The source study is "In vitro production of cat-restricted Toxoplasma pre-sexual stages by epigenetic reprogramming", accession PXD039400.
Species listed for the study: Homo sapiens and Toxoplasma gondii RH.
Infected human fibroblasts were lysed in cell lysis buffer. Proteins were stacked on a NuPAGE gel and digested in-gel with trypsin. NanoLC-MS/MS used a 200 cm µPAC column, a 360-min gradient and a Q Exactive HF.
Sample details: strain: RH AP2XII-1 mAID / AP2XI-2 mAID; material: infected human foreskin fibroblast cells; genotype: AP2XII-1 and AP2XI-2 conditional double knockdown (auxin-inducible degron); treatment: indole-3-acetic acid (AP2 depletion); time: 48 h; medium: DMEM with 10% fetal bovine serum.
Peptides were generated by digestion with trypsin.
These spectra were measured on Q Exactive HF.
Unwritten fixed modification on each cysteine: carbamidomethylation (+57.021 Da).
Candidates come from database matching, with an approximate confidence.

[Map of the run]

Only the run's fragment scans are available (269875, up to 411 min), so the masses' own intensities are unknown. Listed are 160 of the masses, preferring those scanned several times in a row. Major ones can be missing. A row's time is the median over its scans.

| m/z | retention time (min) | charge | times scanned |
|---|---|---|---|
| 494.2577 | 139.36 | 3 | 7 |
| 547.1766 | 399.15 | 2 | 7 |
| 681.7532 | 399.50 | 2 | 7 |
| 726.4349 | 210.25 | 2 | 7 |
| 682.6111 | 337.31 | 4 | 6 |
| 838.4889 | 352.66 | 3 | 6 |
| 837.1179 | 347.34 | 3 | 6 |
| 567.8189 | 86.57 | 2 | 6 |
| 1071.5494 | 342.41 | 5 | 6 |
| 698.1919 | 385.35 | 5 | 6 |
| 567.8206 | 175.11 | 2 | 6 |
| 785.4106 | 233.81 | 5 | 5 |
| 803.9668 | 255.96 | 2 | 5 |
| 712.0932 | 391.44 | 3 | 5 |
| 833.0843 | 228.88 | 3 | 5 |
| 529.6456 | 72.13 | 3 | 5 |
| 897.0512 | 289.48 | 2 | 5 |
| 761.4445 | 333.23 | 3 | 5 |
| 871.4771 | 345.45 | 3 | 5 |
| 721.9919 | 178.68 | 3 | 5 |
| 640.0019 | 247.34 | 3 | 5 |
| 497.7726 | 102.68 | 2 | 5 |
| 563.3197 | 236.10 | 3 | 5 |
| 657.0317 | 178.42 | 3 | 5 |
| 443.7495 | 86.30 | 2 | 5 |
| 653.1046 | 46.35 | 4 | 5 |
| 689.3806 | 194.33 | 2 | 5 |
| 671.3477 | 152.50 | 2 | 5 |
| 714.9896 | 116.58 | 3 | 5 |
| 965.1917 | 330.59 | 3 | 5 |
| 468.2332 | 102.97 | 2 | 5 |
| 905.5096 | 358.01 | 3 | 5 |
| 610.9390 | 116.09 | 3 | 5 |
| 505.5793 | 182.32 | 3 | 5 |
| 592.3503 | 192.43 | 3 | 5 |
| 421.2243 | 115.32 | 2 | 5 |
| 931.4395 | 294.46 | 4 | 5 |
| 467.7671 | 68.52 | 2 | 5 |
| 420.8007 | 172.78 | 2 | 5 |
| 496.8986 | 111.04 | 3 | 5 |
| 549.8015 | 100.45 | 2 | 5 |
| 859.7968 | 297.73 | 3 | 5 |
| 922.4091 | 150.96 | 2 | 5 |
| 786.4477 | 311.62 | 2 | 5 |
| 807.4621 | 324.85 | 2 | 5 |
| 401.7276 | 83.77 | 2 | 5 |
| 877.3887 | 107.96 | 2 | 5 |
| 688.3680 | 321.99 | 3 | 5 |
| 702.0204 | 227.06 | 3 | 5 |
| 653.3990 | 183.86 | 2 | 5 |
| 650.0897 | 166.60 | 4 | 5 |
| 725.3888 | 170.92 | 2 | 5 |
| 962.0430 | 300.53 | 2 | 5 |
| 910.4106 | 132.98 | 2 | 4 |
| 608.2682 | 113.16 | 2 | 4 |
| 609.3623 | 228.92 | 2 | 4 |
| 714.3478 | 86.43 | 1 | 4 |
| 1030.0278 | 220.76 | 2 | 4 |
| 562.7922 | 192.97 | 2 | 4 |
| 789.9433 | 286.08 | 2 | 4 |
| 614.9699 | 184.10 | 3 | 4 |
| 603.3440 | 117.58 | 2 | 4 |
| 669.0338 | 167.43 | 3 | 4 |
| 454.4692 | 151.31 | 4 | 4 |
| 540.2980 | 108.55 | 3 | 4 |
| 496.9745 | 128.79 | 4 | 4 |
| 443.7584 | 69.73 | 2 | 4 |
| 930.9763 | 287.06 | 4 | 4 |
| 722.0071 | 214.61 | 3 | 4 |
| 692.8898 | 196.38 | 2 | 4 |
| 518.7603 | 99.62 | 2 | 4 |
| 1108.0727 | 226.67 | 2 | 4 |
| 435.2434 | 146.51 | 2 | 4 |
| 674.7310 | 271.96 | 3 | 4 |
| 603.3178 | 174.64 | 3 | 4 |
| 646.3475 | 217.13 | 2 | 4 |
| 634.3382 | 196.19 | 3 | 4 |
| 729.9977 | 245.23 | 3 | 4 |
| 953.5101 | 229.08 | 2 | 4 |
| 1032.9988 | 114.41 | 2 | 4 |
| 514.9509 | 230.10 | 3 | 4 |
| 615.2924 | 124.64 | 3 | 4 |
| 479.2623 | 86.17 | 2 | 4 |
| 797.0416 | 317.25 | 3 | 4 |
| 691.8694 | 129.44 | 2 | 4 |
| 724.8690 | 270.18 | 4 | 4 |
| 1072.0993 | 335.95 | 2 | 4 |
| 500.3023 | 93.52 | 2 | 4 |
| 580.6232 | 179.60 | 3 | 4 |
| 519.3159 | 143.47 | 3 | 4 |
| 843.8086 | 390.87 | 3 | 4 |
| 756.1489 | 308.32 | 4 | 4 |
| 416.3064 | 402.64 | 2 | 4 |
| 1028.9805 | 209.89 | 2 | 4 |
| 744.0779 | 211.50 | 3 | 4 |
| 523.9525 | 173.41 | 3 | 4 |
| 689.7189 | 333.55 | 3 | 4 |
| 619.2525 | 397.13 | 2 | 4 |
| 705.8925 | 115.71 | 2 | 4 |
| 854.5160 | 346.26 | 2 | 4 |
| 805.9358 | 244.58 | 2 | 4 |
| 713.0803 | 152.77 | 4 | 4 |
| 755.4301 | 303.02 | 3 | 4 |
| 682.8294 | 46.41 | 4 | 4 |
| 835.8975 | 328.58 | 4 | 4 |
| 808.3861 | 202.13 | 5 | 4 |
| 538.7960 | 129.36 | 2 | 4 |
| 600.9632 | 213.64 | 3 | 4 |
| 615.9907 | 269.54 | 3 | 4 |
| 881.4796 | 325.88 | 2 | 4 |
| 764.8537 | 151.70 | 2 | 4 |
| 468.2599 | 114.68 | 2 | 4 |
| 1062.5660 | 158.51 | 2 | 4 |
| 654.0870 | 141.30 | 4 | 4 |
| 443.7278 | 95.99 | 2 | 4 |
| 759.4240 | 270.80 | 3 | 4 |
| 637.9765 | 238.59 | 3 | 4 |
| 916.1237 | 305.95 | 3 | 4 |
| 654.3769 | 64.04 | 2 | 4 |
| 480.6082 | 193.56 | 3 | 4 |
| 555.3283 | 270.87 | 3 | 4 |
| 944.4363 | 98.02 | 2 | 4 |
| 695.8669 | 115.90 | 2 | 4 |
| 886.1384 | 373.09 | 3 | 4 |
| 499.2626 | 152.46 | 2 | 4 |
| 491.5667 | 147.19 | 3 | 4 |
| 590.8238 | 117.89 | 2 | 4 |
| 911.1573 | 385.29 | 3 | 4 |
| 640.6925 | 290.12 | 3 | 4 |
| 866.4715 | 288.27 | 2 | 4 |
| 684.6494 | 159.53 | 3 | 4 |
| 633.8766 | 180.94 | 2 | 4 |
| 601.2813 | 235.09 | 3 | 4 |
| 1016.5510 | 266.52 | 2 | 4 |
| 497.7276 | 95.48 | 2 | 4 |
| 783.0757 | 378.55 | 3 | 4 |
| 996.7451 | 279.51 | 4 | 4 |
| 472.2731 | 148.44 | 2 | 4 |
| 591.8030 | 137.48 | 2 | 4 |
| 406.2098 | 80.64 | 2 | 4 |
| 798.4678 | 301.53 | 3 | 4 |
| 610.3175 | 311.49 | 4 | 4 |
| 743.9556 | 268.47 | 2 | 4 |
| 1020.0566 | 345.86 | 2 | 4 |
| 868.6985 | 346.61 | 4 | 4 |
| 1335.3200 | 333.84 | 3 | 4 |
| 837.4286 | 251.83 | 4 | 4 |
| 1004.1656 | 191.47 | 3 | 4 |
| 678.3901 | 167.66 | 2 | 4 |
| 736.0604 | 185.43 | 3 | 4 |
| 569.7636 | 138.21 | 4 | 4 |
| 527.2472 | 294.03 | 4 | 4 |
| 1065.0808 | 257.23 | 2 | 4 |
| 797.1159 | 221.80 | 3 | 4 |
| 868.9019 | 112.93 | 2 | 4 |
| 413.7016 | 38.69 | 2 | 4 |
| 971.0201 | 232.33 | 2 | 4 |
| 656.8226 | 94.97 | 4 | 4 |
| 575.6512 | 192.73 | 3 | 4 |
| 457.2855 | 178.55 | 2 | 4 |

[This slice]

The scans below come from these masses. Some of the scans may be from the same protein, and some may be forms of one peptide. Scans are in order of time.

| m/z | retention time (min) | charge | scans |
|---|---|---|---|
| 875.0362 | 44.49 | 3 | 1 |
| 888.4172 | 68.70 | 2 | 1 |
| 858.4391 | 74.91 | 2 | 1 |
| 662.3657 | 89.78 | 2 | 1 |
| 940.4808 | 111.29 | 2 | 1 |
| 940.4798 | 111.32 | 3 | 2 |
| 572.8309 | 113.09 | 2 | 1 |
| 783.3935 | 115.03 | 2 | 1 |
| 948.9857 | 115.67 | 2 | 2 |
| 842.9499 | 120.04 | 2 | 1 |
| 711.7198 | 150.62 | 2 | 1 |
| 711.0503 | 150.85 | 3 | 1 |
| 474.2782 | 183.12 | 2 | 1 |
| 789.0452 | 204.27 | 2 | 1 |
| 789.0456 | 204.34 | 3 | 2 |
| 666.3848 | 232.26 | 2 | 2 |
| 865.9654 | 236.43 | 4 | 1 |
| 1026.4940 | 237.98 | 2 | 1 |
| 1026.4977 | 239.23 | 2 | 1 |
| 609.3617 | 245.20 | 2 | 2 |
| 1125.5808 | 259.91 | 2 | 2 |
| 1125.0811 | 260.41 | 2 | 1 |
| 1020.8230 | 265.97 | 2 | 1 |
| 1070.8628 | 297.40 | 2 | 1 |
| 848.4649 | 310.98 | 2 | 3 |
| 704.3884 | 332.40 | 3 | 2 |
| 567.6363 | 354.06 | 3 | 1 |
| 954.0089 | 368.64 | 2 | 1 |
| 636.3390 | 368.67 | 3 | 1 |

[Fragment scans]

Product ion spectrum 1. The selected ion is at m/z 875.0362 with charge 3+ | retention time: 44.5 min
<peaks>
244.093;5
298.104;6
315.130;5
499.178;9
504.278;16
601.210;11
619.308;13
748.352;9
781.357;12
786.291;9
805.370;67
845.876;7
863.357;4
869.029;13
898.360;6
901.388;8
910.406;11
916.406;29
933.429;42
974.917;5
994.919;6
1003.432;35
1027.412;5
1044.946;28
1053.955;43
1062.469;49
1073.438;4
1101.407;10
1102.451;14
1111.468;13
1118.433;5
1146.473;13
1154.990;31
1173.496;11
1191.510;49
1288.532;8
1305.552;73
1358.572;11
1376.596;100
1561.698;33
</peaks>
Identified fragments:
244.093,b2
298.104,b3-NH3
315.130,b3
499.178,b5-H2O
504.278,y4
601.210,b6-NH3
619.308,y5
748.352,y6
781.357,y14^2
786.291,b8-H2O
805.370,y7
845.876,y15^2
869.029,precursor-H2O^3
901.388,y16-H2O^2
910.406,y16^2
916.406,y8-NH3
933.429,y8
974.917,y17^2
994.919,y18-NH3^2
1003.432,y18^2
1044.946,y19-H2O^2
1053.955,y19^2
1062.469,y9
1101.407,b11-H2O
1102.451,y20-H2O^2
1111.468,y20^2
1146.473,y21-NH3^2
1154.990,y21^2
1173.496,y10-H2O
1191.510,y10
1288.532,y11-NH3
1305.552,y11
1358.572,y12-H2O
1376.596,y12
1561.698,y14
Putative peptide: QDASDTGEEEGKANEEQGEDTVER, confident

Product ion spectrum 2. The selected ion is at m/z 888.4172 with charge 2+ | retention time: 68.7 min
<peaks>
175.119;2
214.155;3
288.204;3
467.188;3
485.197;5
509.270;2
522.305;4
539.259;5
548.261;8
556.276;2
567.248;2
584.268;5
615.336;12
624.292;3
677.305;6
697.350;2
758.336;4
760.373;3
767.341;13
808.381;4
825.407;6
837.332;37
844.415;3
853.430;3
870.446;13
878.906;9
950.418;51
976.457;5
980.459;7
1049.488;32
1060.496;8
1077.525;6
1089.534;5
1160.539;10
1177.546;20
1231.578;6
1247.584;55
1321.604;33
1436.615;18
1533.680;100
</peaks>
Identified fragments:
175.119,y1
214.155,a2
485.197,PDGSQ internal
548.261,y5
584.268,PDGSQV internal
677.305,y6
758.336,y14-H2O^2
767.341,y14^2
808.381,b8-NH3
825.407,b8
837.332,y7
878.906,precursor-H2O^2
950.418,y8
1049.488,y9
1177.546,y10
1321.604,y12
1436.615,y13
1533.680,y14
Putative peptide: QLPDGSQVICEGGVCR isolated at M+1, confident

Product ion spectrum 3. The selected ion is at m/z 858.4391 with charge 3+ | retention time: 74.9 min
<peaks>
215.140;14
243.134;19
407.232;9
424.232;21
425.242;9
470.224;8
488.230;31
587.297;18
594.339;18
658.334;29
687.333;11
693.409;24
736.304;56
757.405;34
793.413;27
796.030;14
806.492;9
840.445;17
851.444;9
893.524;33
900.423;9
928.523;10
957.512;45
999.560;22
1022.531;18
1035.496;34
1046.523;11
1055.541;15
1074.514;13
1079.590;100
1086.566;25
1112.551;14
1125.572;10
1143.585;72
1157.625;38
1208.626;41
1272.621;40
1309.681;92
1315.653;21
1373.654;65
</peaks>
Identified fragments: none made
Putative peptide: no peptide assigned

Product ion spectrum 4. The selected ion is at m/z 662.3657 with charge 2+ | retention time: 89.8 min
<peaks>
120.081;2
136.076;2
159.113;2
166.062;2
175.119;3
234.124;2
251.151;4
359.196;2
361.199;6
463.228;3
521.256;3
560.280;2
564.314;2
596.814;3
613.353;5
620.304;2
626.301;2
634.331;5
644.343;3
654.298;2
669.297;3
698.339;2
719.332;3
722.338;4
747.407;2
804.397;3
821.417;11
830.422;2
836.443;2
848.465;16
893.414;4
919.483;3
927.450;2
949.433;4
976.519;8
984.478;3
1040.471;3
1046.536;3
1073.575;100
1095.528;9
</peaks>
Identified fragments:
175.119,y1
251.151,b2
560.280,b5-NH3
596.814,y10-H2O^2
634.331,y5
848.465,y7
976.519,y8
1073.575,y9
Putative peptide: IHPQTIIAGW[+31.9898]R, possible

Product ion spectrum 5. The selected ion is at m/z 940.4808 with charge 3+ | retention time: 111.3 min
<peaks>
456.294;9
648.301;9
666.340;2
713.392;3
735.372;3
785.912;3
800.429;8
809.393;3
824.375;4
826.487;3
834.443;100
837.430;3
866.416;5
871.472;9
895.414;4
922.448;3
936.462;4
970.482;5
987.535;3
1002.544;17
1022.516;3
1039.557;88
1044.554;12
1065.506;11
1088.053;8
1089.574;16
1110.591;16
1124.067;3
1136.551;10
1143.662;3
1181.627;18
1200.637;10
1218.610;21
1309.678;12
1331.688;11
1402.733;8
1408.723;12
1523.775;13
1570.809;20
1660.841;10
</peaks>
Identified fragments:
456.294,y4
713.392,y7
800.429,y8
871.472,y9
1022.516,y11-NH3
1039.557,y11
1088.053,y22^2
1110.591,y12
1181.627,y13
1309.678,y14
1523.775,y16
1660.841,y17
Putative peptide: LASTSNAGAICLHDVQAAPAASAADAPLR, probable

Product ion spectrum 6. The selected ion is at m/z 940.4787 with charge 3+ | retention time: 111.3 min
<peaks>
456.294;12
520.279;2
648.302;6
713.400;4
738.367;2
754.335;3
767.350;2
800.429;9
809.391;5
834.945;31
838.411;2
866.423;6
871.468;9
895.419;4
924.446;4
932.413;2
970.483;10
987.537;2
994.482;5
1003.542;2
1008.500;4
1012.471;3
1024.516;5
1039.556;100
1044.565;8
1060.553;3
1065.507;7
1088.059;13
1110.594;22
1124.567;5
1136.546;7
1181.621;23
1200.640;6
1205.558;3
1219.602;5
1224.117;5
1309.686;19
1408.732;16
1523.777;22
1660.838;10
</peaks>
Same precursor as scan 5 and at about the same time. The peaks in common include scan 5's y9, y11, y12, y13, y14, y16, y17 and y22^2.
Identified fragments:
456.294,y4
520.279,y11^2
713.400,y7
800.429,y8
871.468,y9
1039.556,y11
1088.059,y22^2
1110.594,y12
1181.621,y13
1224.117,y25^2
1309.686,y14
1408.732,y15
1523.777,y16
1660.838,y17
Putative peptide: LASTSNAGAICLHDVQAAPAASAADAPLR, probable

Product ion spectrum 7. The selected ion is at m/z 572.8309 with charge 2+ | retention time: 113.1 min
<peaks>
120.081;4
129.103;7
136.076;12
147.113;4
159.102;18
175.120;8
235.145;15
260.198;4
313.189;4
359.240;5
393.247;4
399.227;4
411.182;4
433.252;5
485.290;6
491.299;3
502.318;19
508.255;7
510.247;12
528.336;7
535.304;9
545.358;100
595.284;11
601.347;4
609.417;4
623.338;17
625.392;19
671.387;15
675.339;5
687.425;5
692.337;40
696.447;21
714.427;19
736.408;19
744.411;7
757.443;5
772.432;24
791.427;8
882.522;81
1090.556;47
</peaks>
Identified fragments:
129.103,y1-H2O
136.076,Y immonium
147.113,y1
235.145,a2
260.198,y2
411.182,WSH internal
433.252,y7-NH3^2
491.299,y8^2
510.247,VWSH internal
609.417,y5
696.447,y6
882.522,y7
Putative peptide: YVWSHVILK, confident

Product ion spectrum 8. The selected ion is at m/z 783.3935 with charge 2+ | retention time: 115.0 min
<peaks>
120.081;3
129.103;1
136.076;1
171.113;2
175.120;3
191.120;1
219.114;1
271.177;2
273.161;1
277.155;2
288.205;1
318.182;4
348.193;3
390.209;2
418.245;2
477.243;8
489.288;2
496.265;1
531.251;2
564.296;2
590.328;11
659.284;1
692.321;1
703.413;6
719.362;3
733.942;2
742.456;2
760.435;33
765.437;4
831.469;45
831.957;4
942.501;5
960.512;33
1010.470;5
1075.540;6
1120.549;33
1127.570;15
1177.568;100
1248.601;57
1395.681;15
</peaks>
Identified fragments:
120.081,F immonium
171.113,b2
175.120,y1
191.120,AF-CO internal
219.114,AF internal
318.182,b3
390.209,y4
477.243,y5
590.328,y6
703.413,y7
760.435,y8
831.469,y9
942.501,y10-H2O
960.512,y10
1120.549,y11
1177.568,y12
1248.601,y13
1395.681,y14
Putative peptide: VAFAGCEAGLLSSAGR, confident

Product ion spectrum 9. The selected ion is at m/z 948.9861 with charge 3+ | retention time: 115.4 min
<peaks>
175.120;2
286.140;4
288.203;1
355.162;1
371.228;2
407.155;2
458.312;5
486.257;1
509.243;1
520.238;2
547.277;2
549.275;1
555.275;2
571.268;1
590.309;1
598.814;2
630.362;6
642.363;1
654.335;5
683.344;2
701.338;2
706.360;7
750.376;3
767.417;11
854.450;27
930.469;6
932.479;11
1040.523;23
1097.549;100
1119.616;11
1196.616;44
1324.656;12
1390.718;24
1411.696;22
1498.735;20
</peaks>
Identified fragments: none made
Putative peptide: no peptide assigned
Some peaks fit a peptide that may have been co-isolated: LGDLSSQVGWSHGDLVAR, 2+, precursor 948.99. Ions: y1 175.120, b3 286.140, y4 458.312, b5 486.257, y7 767.417, y8 854.450, y9 1040.523, y10 1097.549, y11 1196.616, y14 1498.735

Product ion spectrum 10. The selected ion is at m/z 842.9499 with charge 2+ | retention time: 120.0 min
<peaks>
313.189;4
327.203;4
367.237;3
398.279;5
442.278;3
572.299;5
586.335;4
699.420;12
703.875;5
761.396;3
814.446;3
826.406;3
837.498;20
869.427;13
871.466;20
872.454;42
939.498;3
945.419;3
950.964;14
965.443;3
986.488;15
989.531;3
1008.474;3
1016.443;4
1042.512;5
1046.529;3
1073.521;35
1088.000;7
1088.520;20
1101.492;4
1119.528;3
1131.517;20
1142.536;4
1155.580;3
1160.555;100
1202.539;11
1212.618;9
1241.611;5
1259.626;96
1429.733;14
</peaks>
Identified fragments:
313.189,b4
327.203,GVGI internal
586.335,y5
699.420,y6
814.446,b9
871.466,b10
986.488,b11
1073.521,y10
1142.536,y11-H2O
1160.555,y11
1241.611,y12-H2O
1259.626,y12
1429.733,y14
Putative peptide: VGVGIVSSDGDILSNPR, confident

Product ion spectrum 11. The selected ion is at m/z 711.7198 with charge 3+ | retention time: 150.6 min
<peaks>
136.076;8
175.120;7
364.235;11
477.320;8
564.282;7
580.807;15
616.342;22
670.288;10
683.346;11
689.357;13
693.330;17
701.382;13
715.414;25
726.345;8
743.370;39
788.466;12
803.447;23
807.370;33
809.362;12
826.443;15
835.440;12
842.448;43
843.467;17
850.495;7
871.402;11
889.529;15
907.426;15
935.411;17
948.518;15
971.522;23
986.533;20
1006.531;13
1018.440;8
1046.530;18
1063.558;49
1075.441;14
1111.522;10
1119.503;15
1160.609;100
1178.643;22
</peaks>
Identified fragments:
136.076,Y immonium
175.120,y1
364.235,b3
477.320,b4
580.807,y10^2
616.342,y5
715.414,y6
803.447,b7
826.443,y7-NH3
843.467,y7
971.522,b9
1006.531,y8
1046.530,y9-NH3
1063.558,y9
1160.609,y10
Putative peptide: LLHLPNDPAPGYQVEQLAR isolated at M+2, confident

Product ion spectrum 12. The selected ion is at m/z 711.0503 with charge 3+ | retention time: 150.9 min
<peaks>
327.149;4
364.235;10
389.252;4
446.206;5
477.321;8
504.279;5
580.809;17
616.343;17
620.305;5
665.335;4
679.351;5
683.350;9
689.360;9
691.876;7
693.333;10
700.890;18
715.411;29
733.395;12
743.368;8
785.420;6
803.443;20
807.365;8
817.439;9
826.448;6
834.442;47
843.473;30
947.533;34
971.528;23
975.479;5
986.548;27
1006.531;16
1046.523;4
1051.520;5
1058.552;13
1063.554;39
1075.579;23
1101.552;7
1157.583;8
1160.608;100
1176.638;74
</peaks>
Identified fragments:
364.235,b3
446.206,PGYQ internal
477.321,b4
580.809,y10^2
616.343,y5
715.411,y6
803.443,b7
826.448,y7-NH3
843.473,y7
971.528,b9
1006.531,y8
1046.523,y9-NH3
1063.554,y9
1160.608,y10
Putative peptide: LLHLPNDPAPGYQVEQLAR, confident

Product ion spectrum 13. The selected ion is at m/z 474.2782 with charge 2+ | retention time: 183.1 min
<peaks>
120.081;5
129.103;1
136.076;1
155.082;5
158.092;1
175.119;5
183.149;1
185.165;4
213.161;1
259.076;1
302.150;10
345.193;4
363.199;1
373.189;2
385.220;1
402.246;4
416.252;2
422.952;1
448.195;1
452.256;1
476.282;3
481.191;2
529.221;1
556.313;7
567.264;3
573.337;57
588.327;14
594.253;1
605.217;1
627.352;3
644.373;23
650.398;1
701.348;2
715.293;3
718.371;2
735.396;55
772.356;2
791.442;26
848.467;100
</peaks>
Identified fragments:
120.081,F immonium
158.092,y1-NH3
175.119,y1
185.165,a2
213.161,b2
385.220,y3-NH3
402.246,y3
588.327,y4
718.371,y5-NH3
735.396,y5
Putative peptide: VLFWNLR, confident

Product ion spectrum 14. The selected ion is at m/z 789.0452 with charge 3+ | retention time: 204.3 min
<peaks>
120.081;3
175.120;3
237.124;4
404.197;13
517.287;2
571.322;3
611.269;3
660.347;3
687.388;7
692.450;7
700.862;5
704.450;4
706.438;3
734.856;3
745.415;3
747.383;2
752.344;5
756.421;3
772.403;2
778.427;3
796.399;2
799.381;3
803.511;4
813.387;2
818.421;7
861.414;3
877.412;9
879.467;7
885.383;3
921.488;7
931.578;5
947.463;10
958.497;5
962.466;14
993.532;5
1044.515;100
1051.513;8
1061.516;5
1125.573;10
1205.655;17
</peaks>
Identified fragments:
120.081,F immonium
237.124,a2
404.197,y3
517.287,y4
687.388,y6
921.488,y8
962.466,b8
1051.513,y9-NH3
1125.573,y10
Putative peptide: TYVERPTDYDGFSFGLLPCK, probable

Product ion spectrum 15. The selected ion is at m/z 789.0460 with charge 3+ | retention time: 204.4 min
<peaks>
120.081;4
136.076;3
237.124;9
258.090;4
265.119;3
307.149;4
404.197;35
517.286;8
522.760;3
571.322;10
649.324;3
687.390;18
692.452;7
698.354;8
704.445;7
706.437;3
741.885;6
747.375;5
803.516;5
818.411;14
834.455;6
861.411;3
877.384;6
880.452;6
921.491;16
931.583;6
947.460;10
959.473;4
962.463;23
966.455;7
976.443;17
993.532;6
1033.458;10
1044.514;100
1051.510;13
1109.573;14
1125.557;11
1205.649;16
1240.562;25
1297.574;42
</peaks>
Same precursor as scan 14 and at about the same time. Recurring here: that scan's b8, y3, y4, y6 and y8.
Identified fragments:
120.081,F immonium
136.076,Y immonium
237.124,a2
258.090,PC internal
265.119,b2
307.149,y2
404.197,y3
517.286,y4
649.324,b5
687.390,y6
834.455,y7
921.491,y8
962.463,b8
1240.562,b10
1297.574,b11
Putative peptide: TYVERPTDYDGFSFGLLPCK, confident

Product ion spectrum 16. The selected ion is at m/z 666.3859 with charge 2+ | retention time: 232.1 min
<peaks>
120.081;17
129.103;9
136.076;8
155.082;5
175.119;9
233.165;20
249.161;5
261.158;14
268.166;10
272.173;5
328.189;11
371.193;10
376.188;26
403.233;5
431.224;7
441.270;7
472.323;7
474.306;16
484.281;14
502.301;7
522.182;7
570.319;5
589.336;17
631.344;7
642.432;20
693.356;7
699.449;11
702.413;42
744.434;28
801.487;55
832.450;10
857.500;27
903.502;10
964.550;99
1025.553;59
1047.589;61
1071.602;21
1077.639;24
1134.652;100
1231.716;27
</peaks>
Identified fragments:
120.081,F immonium
233.165,a2
261.158,b2
328.189,LDV internal
371.193,LEQ internal
376.188,b3
441.270,LDVL internal
484.281,LLEQ internal
502.301,y4
570.319,b5-H2O
631.344,y5
744.434,y6
857.500,y7
1071.602,b9
Putative peptide: FLDVLLEQLKN, confident
Probably mixed in: VPGLYVIDSIVR, 2+, precursor 665.89. Ions: y1 175.119, y4 474.306, y5 589.336, y6 702.413, y7 801.487, y8 964.550, y9 1077.639, y10 1134.652, y11 1231.716

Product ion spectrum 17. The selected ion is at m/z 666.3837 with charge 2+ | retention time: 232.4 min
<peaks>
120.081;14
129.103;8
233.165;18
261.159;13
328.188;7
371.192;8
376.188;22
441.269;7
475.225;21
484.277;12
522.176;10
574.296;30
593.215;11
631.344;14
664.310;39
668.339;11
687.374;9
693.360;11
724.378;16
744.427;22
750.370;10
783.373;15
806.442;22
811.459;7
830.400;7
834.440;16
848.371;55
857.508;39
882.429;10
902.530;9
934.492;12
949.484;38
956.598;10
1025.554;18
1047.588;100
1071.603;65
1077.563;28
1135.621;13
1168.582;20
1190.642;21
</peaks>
The same precursor as scan 16 and at about the same time. Shared peaks include scan 16's b2, b3, b9, y5, y6 and y7.
Identified fragments:
120.081,F immonium
233.165,a2
261.159,b2
328.188,LDV internal
371.192,LEQ internal
376.188,b3
441.269,LDVL internal
484.277,LLEQ internal
631.344,y5
744.427,y6
857.508,y7
1071.603,b9
Putative peptide: FLDVLLEQLKN, confident

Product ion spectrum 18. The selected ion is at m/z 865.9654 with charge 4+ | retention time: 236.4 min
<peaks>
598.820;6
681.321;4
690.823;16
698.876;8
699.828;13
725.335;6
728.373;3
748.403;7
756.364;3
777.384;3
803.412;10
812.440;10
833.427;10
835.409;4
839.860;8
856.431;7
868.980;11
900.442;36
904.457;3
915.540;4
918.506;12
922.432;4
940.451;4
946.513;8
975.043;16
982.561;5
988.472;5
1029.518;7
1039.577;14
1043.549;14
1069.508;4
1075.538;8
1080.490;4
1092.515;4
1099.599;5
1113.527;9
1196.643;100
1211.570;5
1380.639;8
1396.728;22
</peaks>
Identified fragments:
598.820,y11^2
690.823,b14-H2O^2
698.876,y13^2
699.828,b14^2
748.403,y14^2
756.364,b15^2
812.440,y15^2
868.980,y16^2
900.442,y8
918.506,y17^2
975.043,y18^2
1196.643,y11
1380.639,b14-H2O
1396.728,y13
Putative peptide: LLIGTHTSSGDDNSLLVLQVSLPAKPIEDEAAR isolated at M+1, probable

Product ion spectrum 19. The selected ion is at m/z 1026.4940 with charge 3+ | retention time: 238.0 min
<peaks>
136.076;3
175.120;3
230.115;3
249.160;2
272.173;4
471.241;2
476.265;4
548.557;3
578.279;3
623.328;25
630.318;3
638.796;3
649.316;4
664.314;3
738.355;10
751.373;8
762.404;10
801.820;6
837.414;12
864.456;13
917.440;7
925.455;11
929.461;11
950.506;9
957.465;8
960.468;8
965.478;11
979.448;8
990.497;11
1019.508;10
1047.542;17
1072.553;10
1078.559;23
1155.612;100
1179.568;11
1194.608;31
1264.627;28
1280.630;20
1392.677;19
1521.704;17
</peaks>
Identified fragments:
175.120,y1
230.115,b2
272.173,y2
476.265,y4
623.328,y5
738.355,y6
837.414,y7
925.455,b10-H2O
950.506,y8
1078.559,y9
1264.627,y11
1392.677,y12
1521.704,y13
Putative peptide: TQGGNPAFVAQHISM[+15.9949]EQADQLVDFGFPR isolated at M+1, likely

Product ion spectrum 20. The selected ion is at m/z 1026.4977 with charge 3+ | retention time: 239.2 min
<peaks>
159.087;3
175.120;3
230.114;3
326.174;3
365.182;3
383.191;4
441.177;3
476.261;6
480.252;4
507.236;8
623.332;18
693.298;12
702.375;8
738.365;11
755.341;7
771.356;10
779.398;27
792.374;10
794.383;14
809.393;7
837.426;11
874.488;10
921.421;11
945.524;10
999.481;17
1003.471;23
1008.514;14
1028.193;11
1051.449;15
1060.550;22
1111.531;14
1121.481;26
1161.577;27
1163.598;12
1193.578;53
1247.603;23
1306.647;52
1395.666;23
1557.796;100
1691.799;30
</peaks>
Identified fragments:
175.120,y1
230.114,b2
441.177,b5-NH3
476.261,y4
623.332,y5
738.365,y6
755.341,b8-H2O
837.426,y7
1003.471,y17^2
1060.550,y9-H2O
1111.531,b21-H2O^2
1193.578,y10
1247.603,y11-NH3
1395.666,y25^2
1691.799,y15-CH4SO
Putative peptide: TQGGNPAFVAQHISM[+15.9949]EQADQLVDFGFPR isolated at M+1, probable

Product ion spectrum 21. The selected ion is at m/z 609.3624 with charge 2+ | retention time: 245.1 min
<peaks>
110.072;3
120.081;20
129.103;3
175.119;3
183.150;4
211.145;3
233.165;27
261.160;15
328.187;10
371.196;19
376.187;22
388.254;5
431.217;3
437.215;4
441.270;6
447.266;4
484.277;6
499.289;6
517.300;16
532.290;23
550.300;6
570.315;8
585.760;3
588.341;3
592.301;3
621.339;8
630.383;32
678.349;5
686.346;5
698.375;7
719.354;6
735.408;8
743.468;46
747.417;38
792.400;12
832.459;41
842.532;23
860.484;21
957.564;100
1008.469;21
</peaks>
Compared with scan 17, this peptide measures about 114.04 Da lighter. Recurring here: scan 17's b2 and b3. Moved by the same mass: scan 17's y5 to 517.300 (y4 here), y6 to 630.383 (y5 here), y7 to 743.468 (y6 here).
Identified fragments:
120.081,F immonium
129.103,y1-H2O
233.165,a2
261.160,b2
328.187,LDV internal
371.196,LEQ internal
376.187,b3
388.254,y3
441.270,LDVL internal
484.277,LLEQ internal
499.289,y4-H2O
517.300,y4
588.341,b5
630.383,y5
743.468,y6
842.532,y7
957.564,y8
Putative peptide: FLDVLLEQLK, confident

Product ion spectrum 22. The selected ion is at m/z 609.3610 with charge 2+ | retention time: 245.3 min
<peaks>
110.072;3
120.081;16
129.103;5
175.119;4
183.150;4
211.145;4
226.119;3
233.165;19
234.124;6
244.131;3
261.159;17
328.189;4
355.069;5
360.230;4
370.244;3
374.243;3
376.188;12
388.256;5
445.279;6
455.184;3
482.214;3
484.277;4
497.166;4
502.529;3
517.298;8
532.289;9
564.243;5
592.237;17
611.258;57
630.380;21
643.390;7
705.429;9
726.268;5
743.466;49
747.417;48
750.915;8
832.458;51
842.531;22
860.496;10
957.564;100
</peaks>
The same precursor as scan 21 and at about the same time. Shared peaks include scan 21's b2, b3, y3, y4, y5, y6, y7 and y8.
Identified fragments:
120.081,F immonium
129.103,y1-H2O
233.165,a2
261.159,b2
328.189,LDV internal
370.244,y3-H2O
376.188,b3
388.256,y3
484.277,LLEQ internal
517.298,y4
630.380,y5
743.466,y6
842.531,y7
957.564,y8
Putative peptide: FLDVLLEQLK, confident

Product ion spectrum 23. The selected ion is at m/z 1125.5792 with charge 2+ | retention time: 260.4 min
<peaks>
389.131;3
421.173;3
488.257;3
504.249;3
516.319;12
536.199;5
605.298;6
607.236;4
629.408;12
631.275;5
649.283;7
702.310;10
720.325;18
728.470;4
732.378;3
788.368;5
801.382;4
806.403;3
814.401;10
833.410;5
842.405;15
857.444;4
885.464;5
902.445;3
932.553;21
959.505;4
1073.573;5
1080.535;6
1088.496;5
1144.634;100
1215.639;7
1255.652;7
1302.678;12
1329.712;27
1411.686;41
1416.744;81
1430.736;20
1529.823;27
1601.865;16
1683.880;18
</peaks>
Identified fragments:
389.131,b4
421.173,TGDF internal
516.319,y5
536.199,b5
629.408,y6
631.275,b6-H2O
649.283,b6
702.310,b7-H2O
720.325,b7
728.470,y7
833.410,b8
932.553,y9
1088.496,b11-NH3
1144.634,y11
1255.652,y12-NH3
1329.712,y13
1416.744,y14
1529.823,y15
Putative peptide: DTGDFLAISGQPDGFVLGQALK isolated at M+1, confident

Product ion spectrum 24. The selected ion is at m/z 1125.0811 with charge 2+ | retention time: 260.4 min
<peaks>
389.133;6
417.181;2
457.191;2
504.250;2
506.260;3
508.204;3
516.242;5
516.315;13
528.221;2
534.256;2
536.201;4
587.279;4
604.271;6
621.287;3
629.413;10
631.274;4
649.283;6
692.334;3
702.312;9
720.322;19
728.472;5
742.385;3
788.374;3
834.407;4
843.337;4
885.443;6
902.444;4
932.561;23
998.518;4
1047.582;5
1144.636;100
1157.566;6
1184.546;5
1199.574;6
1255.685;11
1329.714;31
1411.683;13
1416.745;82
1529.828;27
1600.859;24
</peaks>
Identified fragments:
389.133,b4
508.204,a5
516.242,PDGFV internal
516.315,y5
536.201,b5
621.287,a6
631.274,b6-H2O
649.283,b6
702.312,b7-H2O
720.322,b7
728.472,y7
932.561,y9
1047.582,y10
1144.636,y11
1184.546,b12-H2O
1255.685,y12-NH3
1329.714,y13
1416.745,y14
1529.828,y15
1600.859,y16
Putative peptide: DTGDFLAISGQPDGFVLGQALK, confident

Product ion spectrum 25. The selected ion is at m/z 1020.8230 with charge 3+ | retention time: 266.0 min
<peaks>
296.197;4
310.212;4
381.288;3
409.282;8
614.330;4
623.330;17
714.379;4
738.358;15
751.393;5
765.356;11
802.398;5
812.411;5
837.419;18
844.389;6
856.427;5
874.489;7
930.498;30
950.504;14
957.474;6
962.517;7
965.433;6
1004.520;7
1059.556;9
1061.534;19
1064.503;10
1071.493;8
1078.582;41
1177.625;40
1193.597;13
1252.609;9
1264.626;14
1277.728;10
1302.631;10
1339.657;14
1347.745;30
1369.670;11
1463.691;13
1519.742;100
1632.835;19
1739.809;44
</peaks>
Identified fragments:
614.330,PAFVAQ internal
623.330,y5
738.358,y6
837.419,y7
950.504,y8
1061.534,y9-NH3
1078.582,y9
1193.597,y10
1264.626,y11
1739.809,y15
Putative peptide: TQGGNPAFVAQHISMEQADQLVDFGFPR, probable

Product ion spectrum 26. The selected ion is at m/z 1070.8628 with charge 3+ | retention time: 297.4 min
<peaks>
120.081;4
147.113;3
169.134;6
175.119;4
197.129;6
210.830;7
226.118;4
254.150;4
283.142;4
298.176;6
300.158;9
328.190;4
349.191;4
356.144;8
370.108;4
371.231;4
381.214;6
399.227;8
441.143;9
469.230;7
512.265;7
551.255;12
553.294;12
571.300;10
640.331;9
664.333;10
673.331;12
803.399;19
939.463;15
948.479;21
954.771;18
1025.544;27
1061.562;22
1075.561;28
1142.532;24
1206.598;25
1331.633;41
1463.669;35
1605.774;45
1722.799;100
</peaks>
Identified fragments:
120.081,F immonium
147.113,y1
283.142,GPQ internal
300.158,b3
328.190,DIV internal
371.231,a4
381.214,b4-H2O
399.227,b4
553.294,b6-H2O
571.300,b6
1331.633,y13
1722.799,y16
Putative peptide: ADIVATMGPQGFVSIYDLSMDSAHSEGAVLK isolated at M+1, possible

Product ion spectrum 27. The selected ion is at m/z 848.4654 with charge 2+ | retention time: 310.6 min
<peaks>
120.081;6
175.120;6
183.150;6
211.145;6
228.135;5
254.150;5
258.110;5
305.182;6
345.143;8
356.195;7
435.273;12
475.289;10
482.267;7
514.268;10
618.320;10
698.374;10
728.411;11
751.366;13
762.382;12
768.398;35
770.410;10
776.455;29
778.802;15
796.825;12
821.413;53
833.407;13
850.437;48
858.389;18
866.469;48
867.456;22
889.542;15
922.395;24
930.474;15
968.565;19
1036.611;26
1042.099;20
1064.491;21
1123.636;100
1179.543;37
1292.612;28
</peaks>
Identified fragments:
120.081,F immonium
258.110,b3-H2O
305.182,y3
345.143,b4-H2O
475.289,y5
776.455,y8
889.542,y9
1036.611,y10
1123.636,y11
Putative peptide: TSSSPLSFLTSLAVASK, probable

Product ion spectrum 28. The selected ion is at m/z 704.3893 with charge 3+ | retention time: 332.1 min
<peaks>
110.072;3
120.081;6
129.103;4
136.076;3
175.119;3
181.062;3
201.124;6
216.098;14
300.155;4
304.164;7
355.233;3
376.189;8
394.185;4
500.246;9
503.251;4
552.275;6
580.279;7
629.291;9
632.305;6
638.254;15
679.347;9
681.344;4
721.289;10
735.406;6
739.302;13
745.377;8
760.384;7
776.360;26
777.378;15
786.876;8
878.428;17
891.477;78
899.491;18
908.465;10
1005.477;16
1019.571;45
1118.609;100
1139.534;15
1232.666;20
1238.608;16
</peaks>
Identified fragments:
120.081,F immonium
129.103,y1-H2O
136.076,Y immonium
216.098,b2
304.164,VGF internal
376.189,FLD internal
503.251,PLYE internal
681.344,y5
745.377,PLYEEL internal
891.477,y7
1019.571,y8
Putative peptide: SQVGFLDFVVKPLYEELK, possible
Probably mixed in: GGAHAEDTVGELVQHAVLSYFESHEK, 4+, precursor 703.34. Ions: b5 394.185, y4 500.246, y5 629.291, b7 638.254, b8 739.302, y6 776.360, y9 1139.534, y10 1238.608

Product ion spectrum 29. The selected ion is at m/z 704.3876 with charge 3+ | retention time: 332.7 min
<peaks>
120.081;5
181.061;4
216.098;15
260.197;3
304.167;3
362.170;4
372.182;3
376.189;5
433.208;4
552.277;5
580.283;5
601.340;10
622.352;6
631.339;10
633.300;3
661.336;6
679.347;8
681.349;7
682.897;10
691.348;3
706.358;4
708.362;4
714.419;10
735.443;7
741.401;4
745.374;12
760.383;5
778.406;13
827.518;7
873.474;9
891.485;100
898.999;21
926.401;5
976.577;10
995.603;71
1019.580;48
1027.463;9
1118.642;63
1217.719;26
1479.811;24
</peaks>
Identified fragments:
120.081,F immonium
216.098,b2
260.197,y2
304.167,VGF internal
362.170,DFV internal
376.189,FLD internal
433.208,GFLD internal
681.349,y5
682.897,y11^2
745.374,PLYEEL internal
873.474,y7-H2O
891.485,y7
898.999,y15^2
1019.580,y8
1118.642,y9
1217.719,y10
1479.811,y12
Putative peptide: SQVGFLDFVVKPLYEELK, confident

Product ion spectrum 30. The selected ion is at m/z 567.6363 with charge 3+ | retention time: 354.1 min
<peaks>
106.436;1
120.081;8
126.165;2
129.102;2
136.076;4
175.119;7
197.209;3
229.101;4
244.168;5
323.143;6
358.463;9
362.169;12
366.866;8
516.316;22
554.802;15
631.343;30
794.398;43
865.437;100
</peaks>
Identified fragments:
120.081,F immonium
136.076,Y immonium
175.119,y1
362.169,FVD internal
516.316,y4
631.343,y5
794.398,y6
865.437,y7
Putative peptide: ITFVDFIAYDVLER, probable

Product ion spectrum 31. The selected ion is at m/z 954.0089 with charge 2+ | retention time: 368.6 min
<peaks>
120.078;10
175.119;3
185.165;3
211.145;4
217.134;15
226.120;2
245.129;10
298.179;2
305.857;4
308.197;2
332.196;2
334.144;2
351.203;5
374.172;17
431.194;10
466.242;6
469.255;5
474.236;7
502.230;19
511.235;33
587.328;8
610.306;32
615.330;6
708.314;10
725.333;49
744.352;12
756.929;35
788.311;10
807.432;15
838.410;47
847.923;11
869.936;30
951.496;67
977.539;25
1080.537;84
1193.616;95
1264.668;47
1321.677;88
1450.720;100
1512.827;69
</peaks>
Identified fragments:
120.078,F immonium
185.165,a2
211.145,LP internal
217.134,PF-CO internal
245.129,PF internal
351.203,y3
374.172,PFE internal
431.194,PFEG internal
502.230,PFEGA internal
511.235,y4
610.306,y5
708.314,y6-NH3
725.333,y6
838.410,y7
847.923,y15^2
951.496,y8
1080.537,y9
1193.616,y10
1264.668,y11
1321.677,y12
1450.720,y13
Putative peptide: VLPFEGALELLDVCGFK, confident

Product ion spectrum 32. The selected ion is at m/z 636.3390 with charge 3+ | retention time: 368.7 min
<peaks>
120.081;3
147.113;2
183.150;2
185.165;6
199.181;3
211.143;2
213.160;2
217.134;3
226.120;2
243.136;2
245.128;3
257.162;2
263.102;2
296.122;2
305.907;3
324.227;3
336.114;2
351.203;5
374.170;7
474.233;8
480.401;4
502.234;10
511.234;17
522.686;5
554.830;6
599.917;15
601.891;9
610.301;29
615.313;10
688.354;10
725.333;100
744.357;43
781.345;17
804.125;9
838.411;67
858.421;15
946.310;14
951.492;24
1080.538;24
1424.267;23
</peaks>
The same neutral mass as scan 31, at another charge and at about the same time. The peaks in common include that scan's y3, y4, y5, y6, y7, y8 and y9.
Identified fragments:
120.081,F immonium
147.113,y1
183.150,LP-CO internal
185.165,a2
211.143,LP internal
213.160,b2
217.134,PF-CO internal
243.136,LE internal
245.128,PF internal
351.203,y3
374.170,PFE internal
502.234,PFEGA internal
511.234,y4
610.301,y5
615.313,PFEGAL internal
725.333,y6
838.411,y7
951.492,y8
1080.538,y9
Putative peptide: VLPFEGALELLDVCGFK, confident

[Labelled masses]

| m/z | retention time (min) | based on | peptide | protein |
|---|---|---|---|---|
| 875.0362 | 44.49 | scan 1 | QDASDTGEEEGKANEEQGEDTVER | PUB domain-containing protein (B9QHD0) |
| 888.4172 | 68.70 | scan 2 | QLPDGSQVICEGGVCR isolated at M+1 | PUB domain-containing protein (B9QHD0) |
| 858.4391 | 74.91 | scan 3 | unassigned | - |
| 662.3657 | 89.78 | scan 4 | IHPQTIIAGW[+31.9898]R (uncertain) | CCT2, if the peptide is right |
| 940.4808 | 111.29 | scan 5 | LASTSNAGAICLHDVQAAPAASAADAPLR | RbAp46 (B6KGW9) |
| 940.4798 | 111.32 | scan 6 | LASTSNAGAICLHDVQAAPAASAADAPLR | RbAp46 (B6KGW9) |
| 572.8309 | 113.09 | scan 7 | YVWSHVILK | CLMP |
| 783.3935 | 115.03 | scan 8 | VAFAGCEAGLLSSAGR | RbAp46 (B6KGW9) |
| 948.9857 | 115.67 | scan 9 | unassigned | - |
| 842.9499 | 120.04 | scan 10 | VGVGIVSSDGDILSNPR | N(6)-L-threonylcarbamoyladenine synthase (B9QFY0) |
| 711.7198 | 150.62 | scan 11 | LLHLPNDPAPGYQVEQLAR isolated at M+2 | N(6)-L-threonylcarbamoyladenine synthase (B9QFY0) |
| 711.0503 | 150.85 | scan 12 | LLHLPNDPAPGYQVEQLAR | N(6)-L-threonylcarbamoyladenine synthase (B9QFY0) |
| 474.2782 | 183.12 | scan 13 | VLFWNLR | Phosphodiesterase (B9QPM2) |
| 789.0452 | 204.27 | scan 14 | TYVERPTDYDGFSFGLLPCK | RbAp46 (B6KGW9) |
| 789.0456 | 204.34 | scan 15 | TYVERPTDYDGFSFGLLPCK | RbAp46 (B6KGW9) |
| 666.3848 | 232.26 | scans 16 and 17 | FLDVLLEQLKN | PUB domain-containing protein (B9QHD0) |
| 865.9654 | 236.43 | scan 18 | LLIGTHTSSGDDNSLLVLQVSLPAKPIEDEAAR isolated at M+1 | RbAp46 (B6KGW9) |
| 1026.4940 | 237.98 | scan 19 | TQGGNPAFVAQHISM[+15.9949]EQADQLVDFGFPR isolated at M+1 (uncertain) | PUB domain-containing protein (B9QHD0), if the peptide is right |
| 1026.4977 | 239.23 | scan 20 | TQGGNPAFVAQHISM[+15.9949]EQADQLVDFGFPR isolated at M+1 | PUB domain-containing protein (B9QHD0) |
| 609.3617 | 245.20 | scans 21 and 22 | FLDVLLEQLK | PUB domain-containing protein (B9QHD0) |
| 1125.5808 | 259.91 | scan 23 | DTGDFLAISGQPDGFVLGQALK isolated at M+1 | PUB domain-containing protein (B9QHD0) |
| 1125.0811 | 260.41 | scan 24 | DTGDFLAISGQPDGFVLGQALK | PUB domain-containing protein (B9QHD0) |
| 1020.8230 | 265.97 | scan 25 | TQGGNPAFVAQHISMEQADQLVDFGFPR | PUB domain-containing protein (B9QHD0) |
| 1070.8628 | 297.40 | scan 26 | ADIVATMGPQGFVSIYDLSMDSAHSEGAVLK isolated at M+1 (uncertain) | RbAp46 (B6KGW9), if the peptide is right |
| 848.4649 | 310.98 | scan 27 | TSSSPLSFLTSLAVASK | Phosphodiesterase (B9QPM2) |
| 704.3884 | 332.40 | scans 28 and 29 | SQVGFLDFVVKPLYEELK | Phosphodiesterase (B9QPM2) |
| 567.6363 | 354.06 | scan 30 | ITFVDFIAYDVLER | GSTM2 |
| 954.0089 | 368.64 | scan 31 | VLPFEGALELLDVCGFK | PUB domain-containing protein (B9QHD0) |
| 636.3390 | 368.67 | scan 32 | VLPFEGALELLDVCGFK | PUB domain-containing protein (B9QHD0) |

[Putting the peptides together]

- Scans 1, 2, 16, 17, 20, 21, 22, 23, 24, 25, 31 and 32: 7 peptides of PUB domain-containing protein (BN1205_052770, B9QHD0, Toxoplasma gondii). These scans cover residues 10-25, 33-84 and 306-355 of its 355 residues. Scan 19 may belong here too.
- Scans 5, 6, 8, 14, 15 and 18: 4 peptides of RbAp46 (BN1205_004760, B6KGW9, Toxoplasma gondii). These scans cover residues 303-355, 429-457 and 561-576 of its 665 residues. Scan 26 may belong here too.
- Scans 10, 11 and 12: 2 peptides of N(6)-L-threonylcarbamoyladenine synthase (BN1205_047140, B9QFY0, Toxoplasma gondii). These scans cover residues 41-57 and 195-213 of its 580 residues.
- Scans 13, 27 and 29: 3 peptides of Phosphodiesterase (BN1205_079680, B9QPM2, Toxoplasma gondii). These scans cover residues 126-142, 616-622 and 1018-1035 of its 1085 residues. Scan 28 may belong here too.